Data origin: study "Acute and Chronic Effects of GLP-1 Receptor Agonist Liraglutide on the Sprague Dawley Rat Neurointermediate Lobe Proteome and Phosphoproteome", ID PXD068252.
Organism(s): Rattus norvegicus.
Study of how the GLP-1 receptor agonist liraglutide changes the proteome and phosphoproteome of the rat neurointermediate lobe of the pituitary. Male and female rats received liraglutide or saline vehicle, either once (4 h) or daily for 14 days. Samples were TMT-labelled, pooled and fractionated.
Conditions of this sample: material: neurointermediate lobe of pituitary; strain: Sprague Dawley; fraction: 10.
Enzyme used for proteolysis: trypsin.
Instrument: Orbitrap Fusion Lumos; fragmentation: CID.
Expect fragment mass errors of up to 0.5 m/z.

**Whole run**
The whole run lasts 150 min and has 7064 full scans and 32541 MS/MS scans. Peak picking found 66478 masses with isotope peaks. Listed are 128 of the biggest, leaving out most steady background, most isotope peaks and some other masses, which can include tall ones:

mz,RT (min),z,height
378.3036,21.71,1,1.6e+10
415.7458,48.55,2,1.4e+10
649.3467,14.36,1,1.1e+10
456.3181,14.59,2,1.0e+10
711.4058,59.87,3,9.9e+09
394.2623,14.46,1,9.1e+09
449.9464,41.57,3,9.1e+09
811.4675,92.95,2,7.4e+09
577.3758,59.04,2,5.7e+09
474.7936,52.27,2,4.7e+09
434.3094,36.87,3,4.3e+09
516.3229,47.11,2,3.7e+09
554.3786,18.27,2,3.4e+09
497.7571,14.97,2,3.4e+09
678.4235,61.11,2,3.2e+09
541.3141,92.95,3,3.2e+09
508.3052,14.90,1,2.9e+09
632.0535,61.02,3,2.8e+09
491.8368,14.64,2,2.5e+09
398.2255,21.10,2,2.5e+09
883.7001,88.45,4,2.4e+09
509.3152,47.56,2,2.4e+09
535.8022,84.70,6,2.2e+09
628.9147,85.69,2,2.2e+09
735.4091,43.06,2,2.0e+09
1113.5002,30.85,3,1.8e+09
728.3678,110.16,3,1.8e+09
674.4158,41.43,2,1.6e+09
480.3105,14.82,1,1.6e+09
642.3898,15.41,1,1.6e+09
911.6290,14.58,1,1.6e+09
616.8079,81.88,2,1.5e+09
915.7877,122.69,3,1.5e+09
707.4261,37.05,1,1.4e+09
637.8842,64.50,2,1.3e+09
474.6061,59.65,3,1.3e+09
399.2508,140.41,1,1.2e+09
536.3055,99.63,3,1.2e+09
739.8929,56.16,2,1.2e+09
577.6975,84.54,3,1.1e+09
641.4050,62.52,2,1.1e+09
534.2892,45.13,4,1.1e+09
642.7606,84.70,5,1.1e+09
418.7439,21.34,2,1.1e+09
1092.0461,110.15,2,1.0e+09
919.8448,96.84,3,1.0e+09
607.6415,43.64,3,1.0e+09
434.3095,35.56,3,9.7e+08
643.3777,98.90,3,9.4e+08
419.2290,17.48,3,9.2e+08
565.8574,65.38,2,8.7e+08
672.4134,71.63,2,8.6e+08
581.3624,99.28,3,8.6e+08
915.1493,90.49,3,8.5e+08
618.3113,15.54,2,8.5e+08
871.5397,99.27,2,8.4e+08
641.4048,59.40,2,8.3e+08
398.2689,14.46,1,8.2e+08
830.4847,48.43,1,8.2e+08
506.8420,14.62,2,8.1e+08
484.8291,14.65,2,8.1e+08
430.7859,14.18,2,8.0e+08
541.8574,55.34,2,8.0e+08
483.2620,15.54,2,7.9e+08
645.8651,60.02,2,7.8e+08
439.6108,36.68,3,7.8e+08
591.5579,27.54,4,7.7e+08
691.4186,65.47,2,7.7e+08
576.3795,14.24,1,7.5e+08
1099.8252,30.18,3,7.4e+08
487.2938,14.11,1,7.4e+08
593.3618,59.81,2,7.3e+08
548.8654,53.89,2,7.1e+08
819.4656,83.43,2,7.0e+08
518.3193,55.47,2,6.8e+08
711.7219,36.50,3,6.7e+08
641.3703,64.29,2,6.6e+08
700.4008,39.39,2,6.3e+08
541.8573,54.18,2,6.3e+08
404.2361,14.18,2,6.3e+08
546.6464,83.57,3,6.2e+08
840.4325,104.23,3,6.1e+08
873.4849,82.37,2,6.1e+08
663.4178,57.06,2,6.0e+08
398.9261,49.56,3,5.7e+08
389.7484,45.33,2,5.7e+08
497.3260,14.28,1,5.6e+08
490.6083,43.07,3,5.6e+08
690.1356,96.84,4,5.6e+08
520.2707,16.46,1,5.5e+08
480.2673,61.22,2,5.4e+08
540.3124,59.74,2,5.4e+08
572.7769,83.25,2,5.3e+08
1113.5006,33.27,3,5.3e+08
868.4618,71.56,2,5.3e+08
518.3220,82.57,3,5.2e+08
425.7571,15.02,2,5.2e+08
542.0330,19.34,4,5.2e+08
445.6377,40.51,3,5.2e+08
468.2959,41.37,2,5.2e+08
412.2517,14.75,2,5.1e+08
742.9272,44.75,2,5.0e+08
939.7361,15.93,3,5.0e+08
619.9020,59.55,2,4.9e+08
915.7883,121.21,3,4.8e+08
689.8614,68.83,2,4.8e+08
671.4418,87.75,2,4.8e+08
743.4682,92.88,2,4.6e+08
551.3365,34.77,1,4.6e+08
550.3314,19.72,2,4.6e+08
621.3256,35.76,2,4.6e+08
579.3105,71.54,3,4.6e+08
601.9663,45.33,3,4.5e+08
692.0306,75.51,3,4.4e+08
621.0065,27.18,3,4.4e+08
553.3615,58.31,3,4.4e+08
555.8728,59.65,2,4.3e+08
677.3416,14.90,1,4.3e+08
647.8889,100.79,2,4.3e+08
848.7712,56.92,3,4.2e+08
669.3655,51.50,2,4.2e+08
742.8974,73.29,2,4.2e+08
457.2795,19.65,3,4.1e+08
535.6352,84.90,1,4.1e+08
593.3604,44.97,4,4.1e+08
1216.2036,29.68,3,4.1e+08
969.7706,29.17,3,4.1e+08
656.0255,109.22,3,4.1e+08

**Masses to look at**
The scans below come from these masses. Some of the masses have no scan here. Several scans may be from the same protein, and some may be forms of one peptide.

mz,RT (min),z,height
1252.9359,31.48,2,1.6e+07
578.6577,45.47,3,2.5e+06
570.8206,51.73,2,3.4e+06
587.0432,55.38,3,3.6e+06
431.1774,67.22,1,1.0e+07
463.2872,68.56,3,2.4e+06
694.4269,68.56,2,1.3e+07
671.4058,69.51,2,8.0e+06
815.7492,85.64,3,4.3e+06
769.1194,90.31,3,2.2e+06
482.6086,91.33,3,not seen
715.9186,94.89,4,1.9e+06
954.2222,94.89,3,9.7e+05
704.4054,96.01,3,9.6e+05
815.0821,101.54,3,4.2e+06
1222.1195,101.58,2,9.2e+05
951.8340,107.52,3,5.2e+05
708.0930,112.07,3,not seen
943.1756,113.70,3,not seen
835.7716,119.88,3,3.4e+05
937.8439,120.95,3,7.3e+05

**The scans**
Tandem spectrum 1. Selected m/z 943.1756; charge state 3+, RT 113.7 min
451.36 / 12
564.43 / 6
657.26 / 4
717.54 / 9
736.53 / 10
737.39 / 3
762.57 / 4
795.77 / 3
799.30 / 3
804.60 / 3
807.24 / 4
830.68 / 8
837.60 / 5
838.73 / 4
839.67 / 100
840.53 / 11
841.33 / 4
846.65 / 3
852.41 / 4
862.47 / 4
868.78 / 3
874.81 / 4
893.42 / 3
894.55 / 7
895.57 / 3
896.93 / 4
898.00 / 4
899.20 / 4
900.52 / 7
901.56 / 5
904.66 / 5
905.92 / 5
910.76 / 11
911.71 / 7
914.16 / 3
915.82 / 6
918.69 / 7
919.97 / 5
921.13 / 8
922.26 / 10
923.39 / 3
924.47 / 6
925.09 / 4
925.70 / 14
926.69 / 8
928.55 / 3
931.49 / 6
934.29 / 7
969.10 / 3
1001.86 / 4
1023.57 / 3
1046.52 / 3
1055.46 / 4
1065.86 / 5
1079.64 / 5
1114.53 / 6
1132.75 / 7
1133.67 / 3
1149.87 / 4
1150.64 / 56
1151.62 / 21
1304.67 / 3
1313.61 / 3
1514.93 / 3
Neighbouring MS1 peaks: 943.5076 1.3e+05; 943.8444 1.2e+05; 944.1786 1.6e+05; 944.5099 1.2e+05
Ions assigned:
mz,ion
451.36,y_1 +K[+304.2071]
564.43,y_2 +L
736.53,y_4 +GD
837.60,y_5 +T
762.57,y_11 2+
839.67,y_13 2+ +PG
918.69,y_15 2+ +SA
717.54,b_4
1079.64,b_7 +C[+57.0215]DS
1150.64,b_8 +A
1304.67,b_10 +PG
1514.93,b_12 +PI
830.68,y_13-H2O 2+
737.39,y_4 M+1
1151.62,b_8 M+1
Interpretation: [+304.2071]-LSLVC[+57.0215]DSAPGPITM[+15.9949]DLTGDLK[+304.2071]
Probability correct: 0.99
Close rivals: nothing close

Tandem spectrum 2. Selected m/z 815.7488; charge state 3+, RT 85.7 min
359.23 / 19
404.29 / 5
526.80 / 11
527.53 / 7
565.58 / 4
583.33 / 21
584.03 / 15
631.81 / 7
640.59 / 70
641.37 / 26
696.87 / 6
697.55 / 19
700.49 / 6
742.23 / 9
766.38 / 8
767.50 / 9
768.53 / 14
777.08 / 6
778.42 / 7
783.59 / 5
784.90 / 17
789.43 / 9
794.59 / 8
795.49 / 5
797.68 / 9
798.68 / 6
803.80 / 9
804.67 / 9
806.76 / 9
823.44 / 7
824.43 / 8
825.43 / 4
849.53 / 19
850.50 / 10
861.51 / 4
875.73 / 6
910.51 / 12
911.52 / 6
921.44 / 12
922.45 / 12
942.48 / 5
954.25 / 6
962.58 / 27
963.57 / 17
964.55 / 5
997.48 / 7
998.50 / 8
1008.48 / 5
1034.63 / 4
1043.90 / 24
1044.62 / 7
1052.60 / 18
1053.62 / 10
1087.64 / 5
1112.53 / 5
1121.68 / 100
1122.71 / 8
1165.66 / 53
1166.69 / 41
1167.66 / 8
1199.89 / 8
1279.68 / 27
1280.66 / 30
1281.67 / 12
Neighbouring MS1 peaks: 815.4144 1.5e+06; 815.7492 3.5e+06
Ions assigned: no ion series assigned
Interpretation: none found

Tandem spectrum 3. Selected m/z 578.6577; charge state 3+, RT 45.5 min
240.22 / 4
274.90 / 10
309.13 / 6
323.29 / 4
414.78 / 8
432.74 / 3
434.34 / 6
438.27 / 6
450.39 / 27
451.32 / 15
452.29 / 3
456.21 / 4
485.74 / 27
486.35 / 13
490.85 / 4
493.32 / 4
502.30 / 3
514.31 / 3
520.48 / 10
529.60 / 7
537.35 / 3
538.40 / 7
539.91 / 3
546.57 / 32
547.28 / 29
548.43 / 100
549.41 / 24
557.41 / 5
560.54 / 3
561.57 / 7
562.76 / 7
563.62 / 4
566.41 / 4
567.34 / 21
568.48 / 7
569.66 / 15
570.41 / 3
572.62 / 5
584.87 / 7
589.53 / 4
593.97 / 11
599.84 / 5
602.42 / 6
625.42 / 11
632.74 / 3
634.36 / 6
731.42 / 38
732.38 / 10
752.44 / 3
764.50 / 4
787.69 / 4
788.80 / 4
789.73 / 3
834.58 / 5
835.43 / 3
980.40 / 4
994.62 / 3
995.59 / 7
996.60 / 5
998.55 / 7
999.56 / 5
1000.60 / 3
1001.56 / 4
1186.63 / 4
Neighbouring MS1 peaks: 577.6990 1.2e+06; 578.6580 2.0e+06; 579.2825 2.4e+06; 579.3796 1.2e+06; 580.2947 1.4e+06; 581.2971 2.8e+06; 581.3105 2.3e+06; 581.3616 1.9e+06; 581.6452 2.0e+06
Ions assigned:
mz,ion
548.43,y_2 +PK[+304.2071]
274.90,y_2 2+
764.50,y_4 +SE
502.30,y_7 2+ +PAA
731.42,b_4
414.78,b_5 2+ +P
450.39,b_6 2+ +A
485.74,b_7 2+ +A
1186.63,b_9 +SE
593.97,b_9 2+
520.48,b_8-H2O 2+
549.41,y_2 M+1
732.38,b_4 M+1
Interpretation: [+304.2071]-EPAEPAASEPK[+304.2071]
Probability correct: 0.99
Close rivals: nothing close

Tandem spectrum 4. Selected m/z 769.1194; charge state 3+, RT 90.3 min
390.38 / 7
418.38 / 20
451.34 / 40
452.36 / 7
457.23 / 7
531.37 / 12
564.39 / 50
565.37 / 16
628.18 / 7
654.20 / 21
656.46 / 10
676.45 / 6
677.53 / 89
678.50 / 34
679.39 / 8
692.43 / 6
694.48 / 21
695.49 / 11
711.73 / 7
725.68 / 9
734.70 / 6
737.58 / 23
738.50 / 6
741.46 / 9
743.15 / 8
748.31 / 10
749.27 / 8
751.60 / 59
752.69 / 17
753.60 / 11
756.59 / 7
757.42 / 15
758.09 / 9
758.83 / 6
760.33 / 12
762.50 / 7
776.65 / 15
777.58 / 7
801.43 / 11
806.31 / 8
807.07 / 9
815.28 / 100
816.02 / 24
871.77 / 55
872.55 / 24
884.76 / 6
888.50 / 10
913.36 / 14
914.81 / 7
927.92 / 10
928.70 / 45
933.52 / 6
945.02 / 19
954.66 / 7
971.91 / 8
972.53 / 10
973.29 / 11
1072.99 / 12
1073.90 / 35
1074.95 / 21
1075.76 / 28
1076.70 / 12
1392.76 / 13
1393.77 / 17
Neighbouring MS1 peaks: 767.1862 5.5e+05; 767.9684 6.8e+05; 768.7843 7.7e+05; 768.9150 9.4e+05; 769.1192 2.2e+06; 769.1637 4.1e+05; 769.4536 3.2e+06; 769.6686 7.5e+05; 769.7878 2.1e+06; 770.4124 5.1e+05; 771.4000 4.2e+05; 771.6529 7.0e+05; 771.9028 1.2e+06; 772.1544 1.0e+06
Ions assigned:
mz,ion
451.34,y_1 +K[+304.2071]
564.39,y_2 +L
677.53,y_3 +I
776.65,y_4 +V
945.02,y_15 2+
418.38,b_1 +[+304.2071]-I
531.37,b_2 +L
694.48,b_3 +Y
933.52,b_6 +APA
1392.76,b_11
815.28,b_13 2+ +HV
871.77,b_14 2+ +I
927.92,b_15 2+ +L
676.45,b_3-H2O
972.53,b_7-H2O
756.59,b_12-H2O 2+
390.38,a_1
452.36,y_1 M+1
565.37,y_2 M+1
678.50,y_3 M+1
695.49,b_3 M+1
777.58,y_4 M+1
Interpretation: [+304.2071]-ILYAPAGSEADHVILK[+304.2071]
Probability correct: 0.99
Close rivals: nothing close

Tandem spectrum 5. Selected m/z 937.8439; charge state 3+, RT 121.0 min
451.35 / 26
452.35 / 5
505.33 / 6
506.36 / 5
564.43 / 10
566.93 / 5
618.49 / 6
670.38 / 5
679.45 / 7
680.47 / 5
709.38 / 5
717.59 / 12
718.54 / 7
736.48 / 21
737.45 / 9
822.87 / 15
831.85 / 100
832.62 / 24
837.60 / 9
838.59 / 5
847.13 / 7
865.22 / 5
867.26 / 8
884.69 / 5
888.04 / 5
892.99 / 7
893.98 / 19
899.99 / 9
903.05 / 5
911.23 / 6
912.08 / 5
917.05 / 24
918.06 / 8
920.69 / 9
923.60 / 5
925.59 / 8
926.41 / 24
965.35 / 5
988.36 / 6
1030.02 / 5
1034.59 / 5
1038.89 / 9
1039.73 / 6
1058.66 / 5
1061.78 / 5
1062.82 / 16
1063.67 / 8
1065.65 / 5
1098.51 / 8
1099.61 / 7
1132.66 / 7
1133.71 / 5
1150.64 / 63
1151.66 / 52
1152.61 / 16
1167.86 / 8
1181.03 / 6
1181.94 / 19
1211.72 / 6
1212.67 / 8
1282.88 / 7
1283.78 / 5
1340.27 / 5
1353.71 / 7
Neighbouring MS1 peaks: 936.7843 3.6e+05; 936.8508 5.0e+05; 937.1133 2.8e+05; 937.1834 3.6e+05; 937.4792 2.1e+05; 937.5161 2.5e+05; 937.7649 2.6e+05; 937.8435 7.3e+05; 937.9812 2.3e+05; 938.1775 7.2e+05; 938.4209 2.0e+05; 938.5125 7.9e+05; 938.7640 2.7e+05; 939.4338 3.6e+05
Relative to scan 1, the neutral mass is about 16.00 Da lighter. Shared peaks include scan 1's b_4, b_8, y_1, y_2, y_4 and y_5. Moved by the same mass, divided by the ion's charge: that scan's y_13 2+ to 831.85.
Ions assigned:
mz,ion
451.35,y_1 +K[+304.2071]
564.43,y_2 +L
679.45,y_3 +D
736.48,y_4 +G
837.60,y_5 +T
1065.65,y_7 +DL
831.85,y_13 2+
505.33,b_2 +[+304.2071]-LS
618.49,b_3 +L
717.59,b_4 +V
1150.64,b_8
1132.66,b_8-H2O
452.35,y_1 M+1
737.45,y_4 M+1
838.59,y_5 M+1
1133.71,b_8-H2O M+1
1151.66,b_8 M+1
Interpretation: [+304.2071]-LSLVC[+57.0215]DSAPGPITMDLTGDLK[+304.2071]
Probability correct: 0.99
Close rivals: nothing close

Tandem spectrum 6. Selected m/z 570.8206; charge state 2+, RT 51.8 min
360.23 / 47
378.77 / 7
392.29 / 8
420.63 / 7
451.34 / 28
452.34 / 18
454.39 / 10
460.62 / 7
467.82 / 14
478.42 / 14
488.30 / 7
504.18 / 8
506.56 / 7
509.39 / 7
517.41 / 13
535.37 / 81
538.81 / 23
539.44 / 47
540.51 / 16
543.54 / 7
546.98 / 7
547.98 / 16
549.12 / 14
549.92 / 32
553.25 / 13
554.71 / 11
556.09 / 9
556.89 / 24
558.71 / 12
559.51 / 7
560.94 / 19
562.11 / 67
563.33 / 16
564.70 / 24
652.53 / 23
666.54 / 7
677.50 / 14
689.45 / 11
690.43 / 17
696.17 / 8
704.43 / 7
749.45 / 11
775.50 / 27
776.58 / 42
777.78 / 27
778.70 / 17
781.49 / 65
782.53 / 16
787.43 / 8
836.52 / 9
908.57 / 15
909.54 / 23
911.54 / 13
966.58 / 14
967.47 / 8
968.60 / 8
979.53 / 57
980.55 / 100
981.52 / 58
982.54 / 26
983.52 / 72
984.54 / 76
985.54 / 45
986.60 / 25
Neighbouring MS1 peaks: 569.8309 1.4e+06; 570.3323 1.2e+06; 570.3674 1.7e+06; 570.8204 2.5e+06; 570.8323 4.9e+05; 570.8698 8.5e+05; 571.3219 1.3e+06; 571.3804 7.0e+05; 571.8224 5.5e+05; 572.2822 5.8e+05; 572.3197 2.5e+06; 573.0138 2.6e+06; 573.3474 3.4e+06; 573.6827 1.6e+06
Ions assigned:
mz,ion
360.23,y_3 +QGR
749.45,y_6 +FLE
392.29,b_1 +[+304.2071]-S
539.44,b_2 +F
652.53,b_3 +L
781.49,b_4 +E
909.54,b_5 +Q
966.58,b_6 +G
562.11,parent-H2O 2+
540.51,b_2 M+1
782.53,b_4 M+1
967.47,b_6 M+1
Interpretation: [+304.2071]-SFLEQGR
Probability correct: 0.95
Close rivals: nothing close

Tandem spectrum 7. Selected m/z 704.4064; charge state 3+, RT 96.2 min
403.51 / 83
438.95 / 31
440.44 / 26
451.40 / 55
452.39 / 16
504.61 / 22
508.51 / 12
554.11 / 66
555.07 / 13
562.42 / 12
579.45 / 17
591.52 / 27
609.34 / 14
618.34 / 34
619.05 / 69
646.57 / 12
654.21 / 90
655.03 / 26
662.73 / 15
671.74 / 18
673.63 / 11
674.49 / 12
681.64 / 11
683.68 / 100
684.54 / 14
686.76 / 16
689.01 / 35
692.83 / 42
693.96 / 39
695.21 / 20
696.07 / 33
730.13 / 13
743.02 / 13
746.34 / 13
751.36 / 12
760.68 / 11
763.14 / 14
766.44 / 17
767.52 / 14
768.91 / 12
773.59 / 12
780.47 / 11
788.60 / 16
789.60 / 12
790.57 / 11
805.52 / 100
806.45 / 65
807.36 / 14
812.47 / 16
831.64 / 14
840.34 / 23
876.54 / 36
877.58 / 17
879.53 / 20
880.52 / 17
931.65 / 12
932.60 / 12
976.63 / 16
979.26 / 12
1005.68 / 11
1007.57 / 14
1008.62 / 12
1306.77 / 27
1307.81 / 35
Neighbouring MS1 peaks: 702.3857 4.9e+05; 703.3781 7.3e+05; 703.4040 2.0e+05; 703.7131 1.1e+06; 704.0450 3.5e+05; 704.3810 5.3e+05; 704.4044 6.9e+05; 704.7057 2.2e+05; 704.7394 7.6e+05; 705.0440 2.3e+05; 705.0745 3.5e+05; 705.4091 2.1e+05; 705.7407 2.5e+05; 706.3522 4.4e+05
Ions assigned:
mz,ion
451.40,y_1 +K[+304.2071]
579.45,y_2 +Q
805.52,y_4 +PE
403.51,y_4 2+
876.54,y_5 +A
438.95,y_5 2+
1005.68,y_6 +E
673.63,y_9 2+ +IQV
766.44,b_4
879.53,b_5 +I
1007.57,b_6 +Q
504.61,b_6 2+
554.11,b_7 2+ +V
618.34,b_8 2+ +E
1306.77,b_9 +A
654.21,b_9 2+
562.42,y_2-NH3
609.34,b_8-H2O 2+
452.39,y_1 M+1
806.45,y_4 M+1
877.58,y_5 M+1
1008.62,b_6 M+1
Interpretation: [+304.2071]-LNSFIQVEAPEQK[+304.2071]
Probability correct: 0.99
Close rivals: nothing close

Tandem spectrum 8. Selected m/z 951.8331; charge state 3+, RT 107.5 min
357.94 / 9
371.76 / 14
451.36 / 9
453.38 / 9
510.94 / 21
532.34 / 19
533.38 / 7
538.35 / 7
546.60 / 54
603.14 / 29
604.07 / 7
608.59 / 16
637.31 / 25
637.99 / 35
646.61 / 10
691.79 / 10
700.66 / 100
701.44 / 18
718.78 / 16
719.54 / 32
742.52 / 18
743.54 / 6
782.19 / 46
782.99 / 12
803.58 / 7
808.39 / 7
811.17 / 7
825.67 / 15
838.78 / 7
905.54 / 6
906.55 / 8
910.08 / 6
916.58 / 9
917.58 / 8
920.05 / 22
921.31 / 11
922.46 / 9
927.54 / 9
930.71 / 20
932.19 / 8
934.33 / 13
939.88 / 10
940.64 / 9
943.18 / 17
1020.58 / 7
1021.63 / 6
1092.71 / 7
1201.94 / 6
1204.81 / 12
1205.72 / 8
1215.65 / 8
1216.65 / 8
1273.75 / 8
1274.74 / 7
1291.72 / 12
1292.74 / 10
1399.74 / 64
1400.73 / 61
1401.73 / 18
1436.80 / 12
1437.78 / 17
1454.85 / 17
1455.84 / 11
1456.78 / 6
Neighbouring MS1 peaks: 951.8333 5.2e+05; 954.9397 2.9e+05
Ions assigned:
mz,ion
451.36,y_1 +K[+304.2071]
538.35,y_2 +S
916.58,y_5 +SYQ
1215.65,y_8 +PSD
608.59,y_8 2+
1399.74,y_10 +PS
700.66,y_10 2+
782.19,y_11 2+ +Y
825.67,y_12 2+ +S
532.34,b_2 +[+304.2071]-IN
742.52,b_4 +PI
905.54,b_5 +Y
1020.58,b_6 +D
510.94,b_6 2+
546.60,b_7 2+ +A
1204.81,b_8 +L
1291.72,b_9 +S
646.61,b_9 2+
1454.85,b_10 +Y
1273.75,b_9-H2O
1436.80,b_10-H2O
811.17,b_12-H2O 2+
533.38,b_2 M+1
743.54,b_4 M+1
1205.72,b_8 M+1
1292.74,b_9 M+1
1400.73,y_10 M+1
1455.84,b_10 M+1
Interpretation: [+304.2071]-INPIYDALSYPSPSDSYQSK[+304.2071]
Probability correct: 0.98
Close rivals: nothing close

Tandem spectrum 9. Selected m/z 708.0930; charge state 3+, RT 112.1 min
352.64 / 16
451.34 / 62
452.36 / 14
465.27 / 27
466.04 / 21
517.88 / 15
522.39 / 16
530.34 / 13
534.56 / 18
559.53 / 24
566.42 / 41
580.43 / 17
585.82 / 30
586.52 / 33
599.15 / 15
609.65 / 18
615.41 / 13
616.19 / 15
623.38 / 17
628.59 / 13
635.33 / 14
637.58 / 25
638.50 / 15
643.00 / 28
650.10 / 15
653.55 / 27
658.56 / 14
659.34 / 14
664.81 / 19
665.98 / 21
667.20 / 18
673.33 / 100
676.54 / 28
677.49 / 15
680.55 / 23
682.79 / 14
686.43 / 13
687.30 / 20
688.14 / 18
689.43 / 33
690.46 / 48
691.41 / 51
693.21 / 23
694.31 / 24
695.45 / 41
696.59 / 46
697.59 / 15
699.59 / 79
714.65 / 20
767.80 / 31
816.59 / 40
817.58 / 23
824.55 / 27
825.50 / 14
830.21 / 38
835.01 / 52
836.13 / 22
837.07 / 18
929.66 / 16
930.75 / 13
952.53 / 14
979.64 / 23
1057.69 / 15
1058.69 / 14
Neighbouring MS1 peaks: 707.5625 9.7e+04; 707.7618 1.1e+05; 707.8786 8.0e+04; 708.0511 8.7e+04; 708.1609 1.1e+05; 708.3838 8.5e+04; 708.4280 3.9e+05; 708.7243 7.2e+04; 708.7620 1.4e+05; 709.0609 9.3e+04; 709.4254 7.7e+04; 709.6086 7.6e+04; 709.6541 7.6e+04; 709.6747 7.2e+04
Ions assigned:
mz,ion
451.34,y_1 +K[+304.2071]
566.42,y_2 +D
695.45,y_3 +E
824.55,y_4 +E
952.53,y_5 +Q
816.59,b_5
929.66,b_6 +L
465.27,b_6 2+
1057.69,b_7 +Q
585.82,b_8 2+ +L
650.10,b_9 2+ +Q
714.65,b_10 2+ +E
452.36,y_1 M+1
817.58,b_5 M+1
825.50,y_4 M+1
Interpretation: [+304.2071]-ITIAILQLQEEDK[+304.2071]
Probability correct: 0.90
Close rivals: nothing close

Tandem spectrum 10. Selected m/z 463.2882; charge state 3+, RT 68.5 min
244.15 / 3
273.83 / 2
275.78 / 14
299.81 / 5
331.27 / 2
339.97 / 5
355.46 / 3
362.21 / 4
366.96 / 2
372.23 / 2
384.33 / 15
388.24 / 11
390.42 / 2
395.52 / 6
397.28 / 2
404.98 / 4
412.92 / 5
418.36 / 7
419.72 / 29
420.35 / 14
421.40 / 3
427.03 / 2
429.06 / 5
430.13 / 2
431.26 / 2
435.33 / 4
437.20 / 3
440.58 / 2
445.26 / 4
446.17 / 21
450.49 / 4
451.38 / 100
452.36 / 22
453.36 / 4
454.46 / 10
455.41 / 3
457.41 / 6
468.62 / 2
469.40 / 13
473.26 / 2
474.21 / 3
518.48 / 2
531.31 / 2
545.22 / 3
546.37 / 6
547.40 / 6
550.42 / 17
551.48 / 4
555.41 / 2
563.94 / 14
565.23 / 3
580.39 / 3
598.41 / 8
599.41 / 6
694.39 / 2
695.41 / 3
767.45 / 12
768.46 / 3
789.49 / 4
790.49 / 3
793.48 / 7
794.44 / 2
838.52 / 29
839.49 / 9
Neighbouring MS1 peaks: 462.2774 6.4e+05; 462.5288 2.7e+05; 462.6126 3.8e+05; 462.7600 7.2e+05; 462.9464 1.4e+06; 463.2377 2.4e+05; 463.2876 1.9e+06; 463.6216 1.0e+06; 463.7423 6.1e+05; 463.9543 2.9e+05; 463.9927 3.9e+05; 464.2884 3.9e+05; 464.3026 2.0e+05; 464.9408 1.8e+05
Ions assigned:
mz,ion
451.38,y_1 +K[+304.2071]
550.42,y_2 +V
275.78,y_2 2+
339.97,y_4 2+ +GA
418.36,b_1 +[+304.2071]-I
767.45,b_4 +EYG
384.33,b_4 2+
838.52,b_5 +A
419.72,b_5 2+
469.40,b_6 2+ +V
452.36,y_1 M+1
551.48,y_2 M+1
768.46,b_4 M+1
839.49,b_5 M+1
Interpretation: [+304.2071]-IEYGAVK[+304.2071]
Probability correct: 0.99
Close rivals: nothing close

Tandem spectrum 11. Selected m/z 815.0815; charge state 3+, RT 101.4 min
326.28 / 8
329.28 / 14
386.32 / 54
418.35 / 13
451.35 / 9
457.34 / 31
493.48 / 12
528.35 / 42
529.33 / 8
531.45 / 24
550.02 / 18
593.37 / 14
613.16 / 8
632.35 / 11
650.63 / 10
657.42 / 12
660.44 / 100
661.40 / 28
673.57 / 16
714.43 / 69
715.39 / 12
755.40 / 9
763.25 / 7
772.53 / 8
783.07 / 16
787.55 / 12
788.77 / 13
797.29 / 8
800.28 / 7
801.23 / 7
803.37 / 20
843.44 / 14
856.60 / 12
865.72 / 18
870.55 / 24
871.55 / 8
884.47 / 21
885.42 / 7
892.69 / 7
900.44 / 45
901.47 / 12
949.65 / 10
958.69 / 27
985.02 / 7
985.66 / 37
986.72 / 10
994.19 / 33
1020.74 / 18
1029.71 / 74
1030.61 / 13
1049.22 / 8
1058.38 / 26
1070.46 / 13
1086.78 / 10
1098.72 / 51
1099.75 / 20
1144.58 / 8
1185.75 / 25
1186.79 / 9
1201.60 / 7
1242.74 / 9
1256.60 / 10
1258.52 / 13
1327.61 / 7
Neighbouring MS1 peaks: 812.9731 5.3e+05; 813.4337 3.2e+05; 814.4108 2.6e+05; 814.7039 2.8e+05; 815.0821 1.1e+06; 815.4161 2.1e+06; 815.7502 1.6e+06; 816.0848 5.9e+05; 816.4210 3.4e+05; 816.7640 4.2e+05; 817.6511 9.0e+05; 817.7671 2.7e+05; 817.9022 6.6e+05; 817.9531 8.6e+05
Ions assigned:
mz,ion
329.28,y_3 +GPR
386.32,y_4 +G
457.34,y_5 +A
528.35,y_6 +A
657.42,y_7 +E
714.43,y_8 +G
843.44,y_9 +E
900.44,y_10 +G
1144.58,y_12 +DE
1201.60,y_13 +G
1258.52,y_14 +G
673.57,y_15 2+ +S
787.55,y_17 2+ +DL
892.69,y_19 2+ +PL
418.35,b_1 +[+304.2071]-L
531.45,b_2 +L
660.44,b_3 +E
870.55,b_5 +PL
985.66,b_6 +D
1098.72,b_7 +L
1185.75,b_8 +S
1242.74,b_9 +G
650.63,b_10 2+ +G
772.53,b_12 2+ +DE
865.72,b_14 2+ +GE
958.69,b_16 2+ +GE
994.19,b_17 2+ +A
1029.71,b_18 2+ +A
1058.38,b_19 2+ +G
1086.78,b_20 2+ +G
1327.61,y_15-H2O
856.60,b_14-H2O 2+
949.65,b_16-H2O 2+
985.02,b_17-H2O 2+
1020.74,b_18-H2O 2+
1049.22,b_19-H2O 2+
529.33,y_6 M+1
661.40,b_3 M+1
715.39,y_8 M+1
871.55,b_5 M+1
901.47,y_10 M+1
986.72,b_6 M+1
1099.75,b_7 M+1
1186.79,b_8 M+1
Interpretation: [+304.2071]-LLEPLDLSGGDEGEGEAAGGPR
Probability correct: 0.99
Close rivals: nothing close

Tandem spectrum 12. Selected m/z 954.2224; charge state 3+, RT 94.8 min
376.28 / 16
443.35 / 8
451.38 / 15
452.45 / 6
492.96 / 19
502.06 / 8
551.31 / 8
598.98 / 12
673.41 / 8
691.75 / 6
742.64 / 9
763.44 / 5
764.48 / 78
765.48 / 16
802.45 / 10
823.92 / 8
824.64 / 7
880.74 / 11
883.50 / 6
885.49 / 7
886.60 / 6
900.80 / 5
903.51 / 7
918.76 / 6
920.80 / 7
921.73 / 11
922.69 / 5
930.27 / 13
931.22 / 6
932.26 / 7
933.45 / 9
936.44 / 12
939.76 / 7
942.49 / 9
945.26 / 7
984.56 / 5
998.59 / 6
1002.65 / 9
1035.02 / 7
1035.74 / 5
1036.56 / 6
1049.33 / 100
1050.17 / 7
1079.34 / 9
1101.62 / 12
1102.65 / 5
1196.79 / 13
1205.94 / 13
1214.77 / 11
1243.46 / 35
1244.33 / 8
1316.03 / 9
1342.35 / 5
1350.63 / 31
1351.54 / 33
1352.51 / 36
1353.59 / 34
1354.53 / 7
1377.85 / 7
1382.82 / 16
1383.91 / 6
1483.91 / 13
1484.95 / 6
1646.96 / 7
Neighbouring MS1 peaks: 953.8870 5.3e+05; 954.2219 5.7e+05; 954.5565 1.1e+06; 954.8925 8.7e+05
Ions assigned:
mz,ion
451.38,y_1 +K[+304.2071]
764.48,y_4 +PSE
1196.79,y_5 +K[+304.2071]
1382.82,y_7 +GE
1483.91,y_8 +T
742.64,y_8 2+
880.74,y_10 2+ +LY
930.27,y_11 2+ +V
1243.46,y_17 2+
376.28,b_1 +[+304.2071]-A
673.41,b_4 +PSI
802.45,b_5 +E
903.51,b_6 +T
1002.65,b_7 +V
502.06,b_7 2+
1101.62,b_8 +V
1214.77,b_9 +L
1377.85,b_10 +Y
1049.33,b_14 2+
1205.94,b_17 2+ +PSE
885.49,b_6-H2O
984.56,b_7-H2O
598.98,y_5 2+ or b_9-H2O 2+
823.92,y_9 2+ or b_13-H2O 2+
452.45,y_1 M+1
765.48,y_4 M+1
1102.65,b_8 M+1
1383.91,y_7 M+1
1484.95,y_8 M+1
Interpretation: [+304.2071]-APSIETVVLYTGEK[+304.2071]PSEK[+304.2071]
Probability correct: 0.99
Close rivals: nothing close

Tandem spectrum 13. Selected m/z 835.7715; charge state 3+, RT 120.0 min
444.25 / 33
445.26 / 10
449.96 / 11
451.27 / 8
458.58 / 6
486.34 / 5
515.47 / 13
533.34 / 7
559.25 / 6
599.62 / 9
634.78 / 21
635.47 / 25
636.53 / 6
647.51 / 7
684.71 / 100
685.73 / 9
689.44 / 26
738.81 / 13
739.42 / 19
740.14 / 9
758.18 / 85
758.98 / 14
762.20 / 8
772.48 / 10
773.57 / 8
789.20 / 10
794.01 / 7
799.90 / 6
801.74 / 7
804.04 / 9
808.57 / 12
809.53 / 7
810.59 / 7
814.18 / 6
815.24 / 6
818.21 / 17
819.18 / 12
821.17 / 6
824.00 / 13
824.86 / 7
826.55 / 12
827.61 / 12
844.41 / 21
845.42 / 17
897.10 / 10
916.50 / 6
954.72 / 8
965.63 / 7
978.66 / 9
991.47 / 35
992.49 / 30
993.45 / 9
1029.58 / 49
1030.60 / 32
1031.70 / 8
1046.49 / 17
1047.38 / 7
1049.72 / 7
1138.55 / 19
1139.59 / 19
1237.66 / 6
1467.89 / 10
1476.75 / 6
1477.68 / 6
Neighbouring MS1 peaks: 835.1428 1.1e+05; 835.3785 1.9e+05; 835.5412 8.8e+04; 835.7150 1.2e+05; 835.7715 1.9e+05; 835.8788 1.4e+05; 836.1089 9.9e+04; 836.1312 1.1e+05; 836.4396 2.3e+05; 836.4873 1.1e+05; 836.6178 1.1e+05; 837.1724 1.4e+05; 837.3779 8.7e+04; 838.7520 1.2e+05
Ions assigned:
mz,ion
444.25,y_4
559.25,y_5 +D
844.41,y_8 +PTS
991.47,y_9 +F
1138.55,y_10 +F
1237.66,y_11 +V
1476.75,y_14 +PAA
738.81,y_14 2+
824.00,y_16 2+ +GL
533.34,b_2 +[+304.2071]-LD
772.48,b_5 +PAA
916.50,b_7 +SG
1029.58,b_8 +L
634.78,b_11 2+ +PAA
684.71,b_12 2+ +V
758.18,b_13 2+ +F
515.47,b_8 2+ or b_2-H2O
445.26,y_4 M+1
1030.60,b_8 M+1
1477.68,y_14 M+1
Interpretation: [+304.2071]-LDPAASGLPAAVFFPTSDPGDR
Probability correct: 0.99
Close rivals: nothing close

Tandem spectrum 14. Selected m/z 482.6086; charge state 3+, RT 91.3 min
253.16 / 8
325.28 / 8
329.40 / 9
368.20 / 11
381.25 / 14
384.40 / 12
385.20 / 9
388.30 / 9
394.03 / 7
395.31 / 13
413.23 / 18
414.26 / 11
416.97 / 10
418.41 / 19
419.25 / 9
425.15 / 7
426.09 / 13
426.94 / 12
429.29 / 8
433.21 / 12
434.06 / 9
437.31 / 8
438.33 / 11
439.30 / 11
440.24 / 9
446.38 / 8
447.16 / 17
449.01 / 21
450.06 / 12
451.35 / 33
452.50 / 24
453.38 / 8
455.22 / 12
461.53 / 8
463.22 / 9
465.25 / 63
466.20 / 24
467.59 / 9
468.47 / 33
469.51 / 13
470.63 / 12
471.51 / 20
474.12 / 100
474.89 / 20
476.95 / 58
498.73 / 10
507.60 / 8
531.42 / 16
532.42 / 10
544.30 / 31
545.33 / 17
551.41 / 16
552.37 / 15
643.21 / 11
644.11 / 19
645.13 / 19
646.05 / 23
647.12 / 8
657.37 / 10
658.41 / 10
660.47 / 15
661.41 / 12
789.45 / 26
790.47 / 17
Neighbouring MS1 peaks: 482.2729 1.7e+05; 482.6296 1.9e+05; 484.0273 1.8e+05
Ions assigned:
mz,ion
413.23,y_3 +THR
544.30,y_4 +M
657.37,y_5 +I
329.40,y_5 2+
394.03,y_6 2+ +E
418.41,b_1 +[+304.2071]-L
531.42,b_2 +L
660.47,b_3 +E
789.45,b_4 +E
395.31,b_4 2+ or y_3-H2O
476.95,parent-H2O 3+
790.47,b_4 M+1
Interpretation: [+304.2071]-LLEEIMTHR
Probability correct: 0.98
Close rivals: nothing close

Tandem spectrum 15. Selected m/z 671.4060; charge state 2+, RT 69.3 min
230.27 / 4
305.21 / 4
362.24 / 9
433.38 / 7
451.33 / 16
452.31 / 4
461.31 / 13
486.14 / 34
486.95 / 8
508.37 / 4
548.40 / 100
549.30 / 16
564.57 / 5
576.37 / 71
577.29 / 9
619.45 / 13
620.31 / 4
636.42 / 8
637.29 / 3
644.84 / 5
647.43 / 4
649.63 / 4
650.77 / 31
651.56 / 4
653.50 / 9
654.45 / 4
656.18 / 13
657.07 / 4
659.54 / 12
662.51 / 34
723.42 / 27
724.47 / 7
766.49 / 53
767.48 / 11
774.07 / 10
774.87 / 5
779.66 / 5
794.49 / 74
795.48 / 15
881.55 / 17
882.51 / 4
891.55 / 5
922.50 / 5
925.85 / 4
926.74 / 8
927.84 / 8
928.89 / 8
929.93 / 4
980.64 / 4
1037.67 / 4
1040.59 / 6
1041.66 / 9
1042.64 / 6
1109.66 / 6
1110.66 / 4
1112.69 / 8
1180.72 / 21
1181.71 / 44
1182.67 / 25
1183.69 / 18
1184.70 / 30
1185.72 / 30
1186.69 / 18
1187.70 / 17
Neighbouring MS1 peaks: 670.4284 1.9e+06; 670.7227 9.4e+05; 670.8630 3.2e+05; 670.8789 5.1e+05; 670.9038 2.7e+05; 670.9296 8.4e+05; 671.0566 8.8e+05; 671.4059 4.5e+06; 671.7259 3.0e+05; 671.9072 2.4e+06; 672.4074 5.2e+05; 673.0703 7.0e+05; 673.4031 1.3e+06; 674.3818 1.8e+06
Ions assigned:
mz,ion
451.33,y_1 +K[+304.2071]
619.45,y_3 +AP
766.49,y_4 +F
881.55,y_5 +D
980.64,y_6 +V
362.24,b_1 +[+304.2071]-G
461.31,b_2 +V
576.37,b_3 +D
723.42,b_4 +F
794.49,b_5 +A
891.55,b_6 +P
548.40,y_2 or a_3
662.51,parent-H2O 2+
452.31,y_1 M+1
577.29,b_3 M+1
620.31,y_3 M+1
724.47,b_4 M+1
767.48,y_4 M+1
795.48,b_5 M+1
882.51,y_5 M+1
Interpretation: [+304.2071]-GVDFAPK[+304.2071]
Probability correct: 0.99
Close rivals: nothing close

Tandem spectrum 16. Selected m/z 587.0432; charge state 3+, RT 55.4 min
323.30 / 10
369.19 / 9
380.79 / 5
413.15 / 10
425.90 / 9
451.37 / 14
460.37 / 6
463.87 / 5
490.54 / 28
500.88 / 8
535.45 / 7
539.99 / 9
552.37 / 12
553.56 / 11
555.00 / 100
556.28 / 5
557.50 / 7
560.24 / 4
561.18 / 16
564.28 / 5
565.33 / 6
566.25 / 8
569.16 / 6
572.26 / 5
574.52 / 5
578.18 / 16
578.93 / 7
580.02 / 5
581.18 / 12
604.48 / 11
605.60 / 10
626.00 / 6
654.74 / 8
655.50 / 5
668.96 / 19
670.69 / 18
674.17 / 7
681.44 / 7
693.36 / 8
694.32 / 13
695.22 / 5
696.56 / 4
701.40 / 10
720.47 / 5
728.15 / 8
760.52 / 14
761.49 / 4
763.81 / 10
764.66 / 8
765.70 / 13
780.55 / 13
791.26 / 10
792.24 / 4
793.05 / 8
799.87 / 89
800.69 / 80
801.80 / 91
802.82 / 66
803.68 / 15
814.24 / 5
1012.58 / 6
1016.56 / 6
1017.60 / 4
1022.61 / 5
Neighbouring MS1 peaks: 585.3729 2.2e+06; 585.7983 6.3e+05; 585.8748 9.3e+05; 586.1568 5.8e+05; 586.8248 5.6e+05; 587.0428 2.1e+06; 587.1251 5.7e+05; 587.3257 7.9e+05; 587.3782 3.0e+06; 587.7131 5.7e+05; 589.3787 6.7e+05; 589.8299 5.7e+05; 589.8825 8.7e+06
Ions assigned:
mz,ion
451.37,y_1 +K[+304.2071]
552.37,y_2 +T
681.44,y_3 +E
780.55,y_4 +V
1022.61,y_6 +IE
425.90,b_2 2+ +[+304.2071]-K[+304.2071]I
490.54,b_3 2+ +E
539.99,b_4 2+ +V
604.48,b_5 2+ +E
581.18,parent-H2O 3+
Interpretation: [+304.2071]-K[+304.2071]IEVETK[+304.2071]
Probability correct: 0.90
Close rivals: nothing close

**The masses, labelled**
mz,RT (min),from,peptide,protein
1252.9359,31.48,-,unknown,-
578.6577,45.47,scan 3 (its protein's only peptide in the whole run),[+304.2071]-EPAEPAASEPK[+304.2071],Pdlim4 (rests on one peptide)
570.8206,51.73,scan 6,[+304.2071]-SFLEQGR,Abca2
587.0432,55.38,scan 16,[+304.2071]-K[+304.2071]IEVETK[+304.2071],Ascc1
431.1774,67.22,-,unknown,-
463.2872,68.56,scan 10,[+304.2071]-IEYGAVK[+304.2071],Grik3
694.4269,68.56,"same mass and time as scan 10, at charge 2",[+304.2071]-IEYGAVK[+304.2071],Grik3
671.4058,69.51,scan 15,[+304.2071]-GVDFAPK[+304.2071],Skic2
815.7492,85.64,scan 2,unknown,-
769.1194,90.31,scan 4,[+304.2071]-ILYAPAGSEADHVILK[+304.2071],Abca2
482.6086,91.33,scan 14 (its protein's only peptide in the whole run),[+304.2071]-LLEEIMTHR,Smc6 (rests on one peptide)
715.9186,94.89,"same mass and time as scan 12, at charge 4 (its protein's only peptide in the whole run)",[+304.2071]-APSIETVVLYTGEK[+304.2071]PSEK[+304.2071],Mrpl32 (rests on one peptide)
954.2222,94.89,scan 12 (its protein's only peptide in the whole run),[+304.2071]-APSIETVVLYTGEK[+304.2071]PSEK[+304.2071],Mrpl32 (rests on one peptide)
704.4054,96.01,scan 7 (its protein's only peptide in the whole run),[+304.2071]-LNSFIQVEAPEQK[+304.2071],Apc (rests on one peptide)
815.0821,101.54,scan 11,[+304.2071]-LLEPLDLSGGDEGEGEAAGGPR,Skic2
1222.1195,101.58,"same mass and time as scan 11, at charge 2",[+304.2071]-LLEPLDLSGGDEGEGEAAGGPR,Skic2
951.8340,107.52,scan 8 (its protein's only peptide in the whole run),[+304.2071]-INPIYDALSYPSPSDSYQSK[+304.2071],Nectin2 (rests on one peptide)
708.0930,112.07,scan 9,[+304.2071]-ITIAILQLQEEDK[+304.2071],Grik3
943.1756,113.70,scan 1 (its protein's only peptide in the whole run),[+304.2071]-LSLVC[+57.0215]DSAPGPITM[+15.9949]DLTGDLK[+304.2071],Arhgdib (rests on one peptide)
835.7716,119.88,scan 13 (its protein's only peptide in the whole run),[+304.2071]-LDPAASGLPAAVFFPTSDPGDR,Ttc28 (rests on one peptide)
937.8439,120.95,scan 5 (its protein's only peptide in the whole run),[+304.2071]-LSLVC[+57.0215]DSAPGPITMDLTGDLK[+304.2071],Arhgdib (rests on one peptide)

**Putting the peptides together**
- Scans 4 and 6: 2 peptides of ATP-binding cassette sub-family A member 2 (Abca2, Q9ESR9). These scans cover residues 459-474 and 501-507 of its 2434 residues.
- Scans 9 and 10: 2 peptides of Glutamate receptor ionotropic, kainate 3 (Grik3, P42264). These scans cover residues 682-688 and 779-791 of its 919 residues.
- Scans 11 and 15: 2 peptides of SKI2 subunit of superkiller complex (Skic2, A0ABK0KVJ4). These scans cover residues 193-199 and 214-235 of its 1244 residues.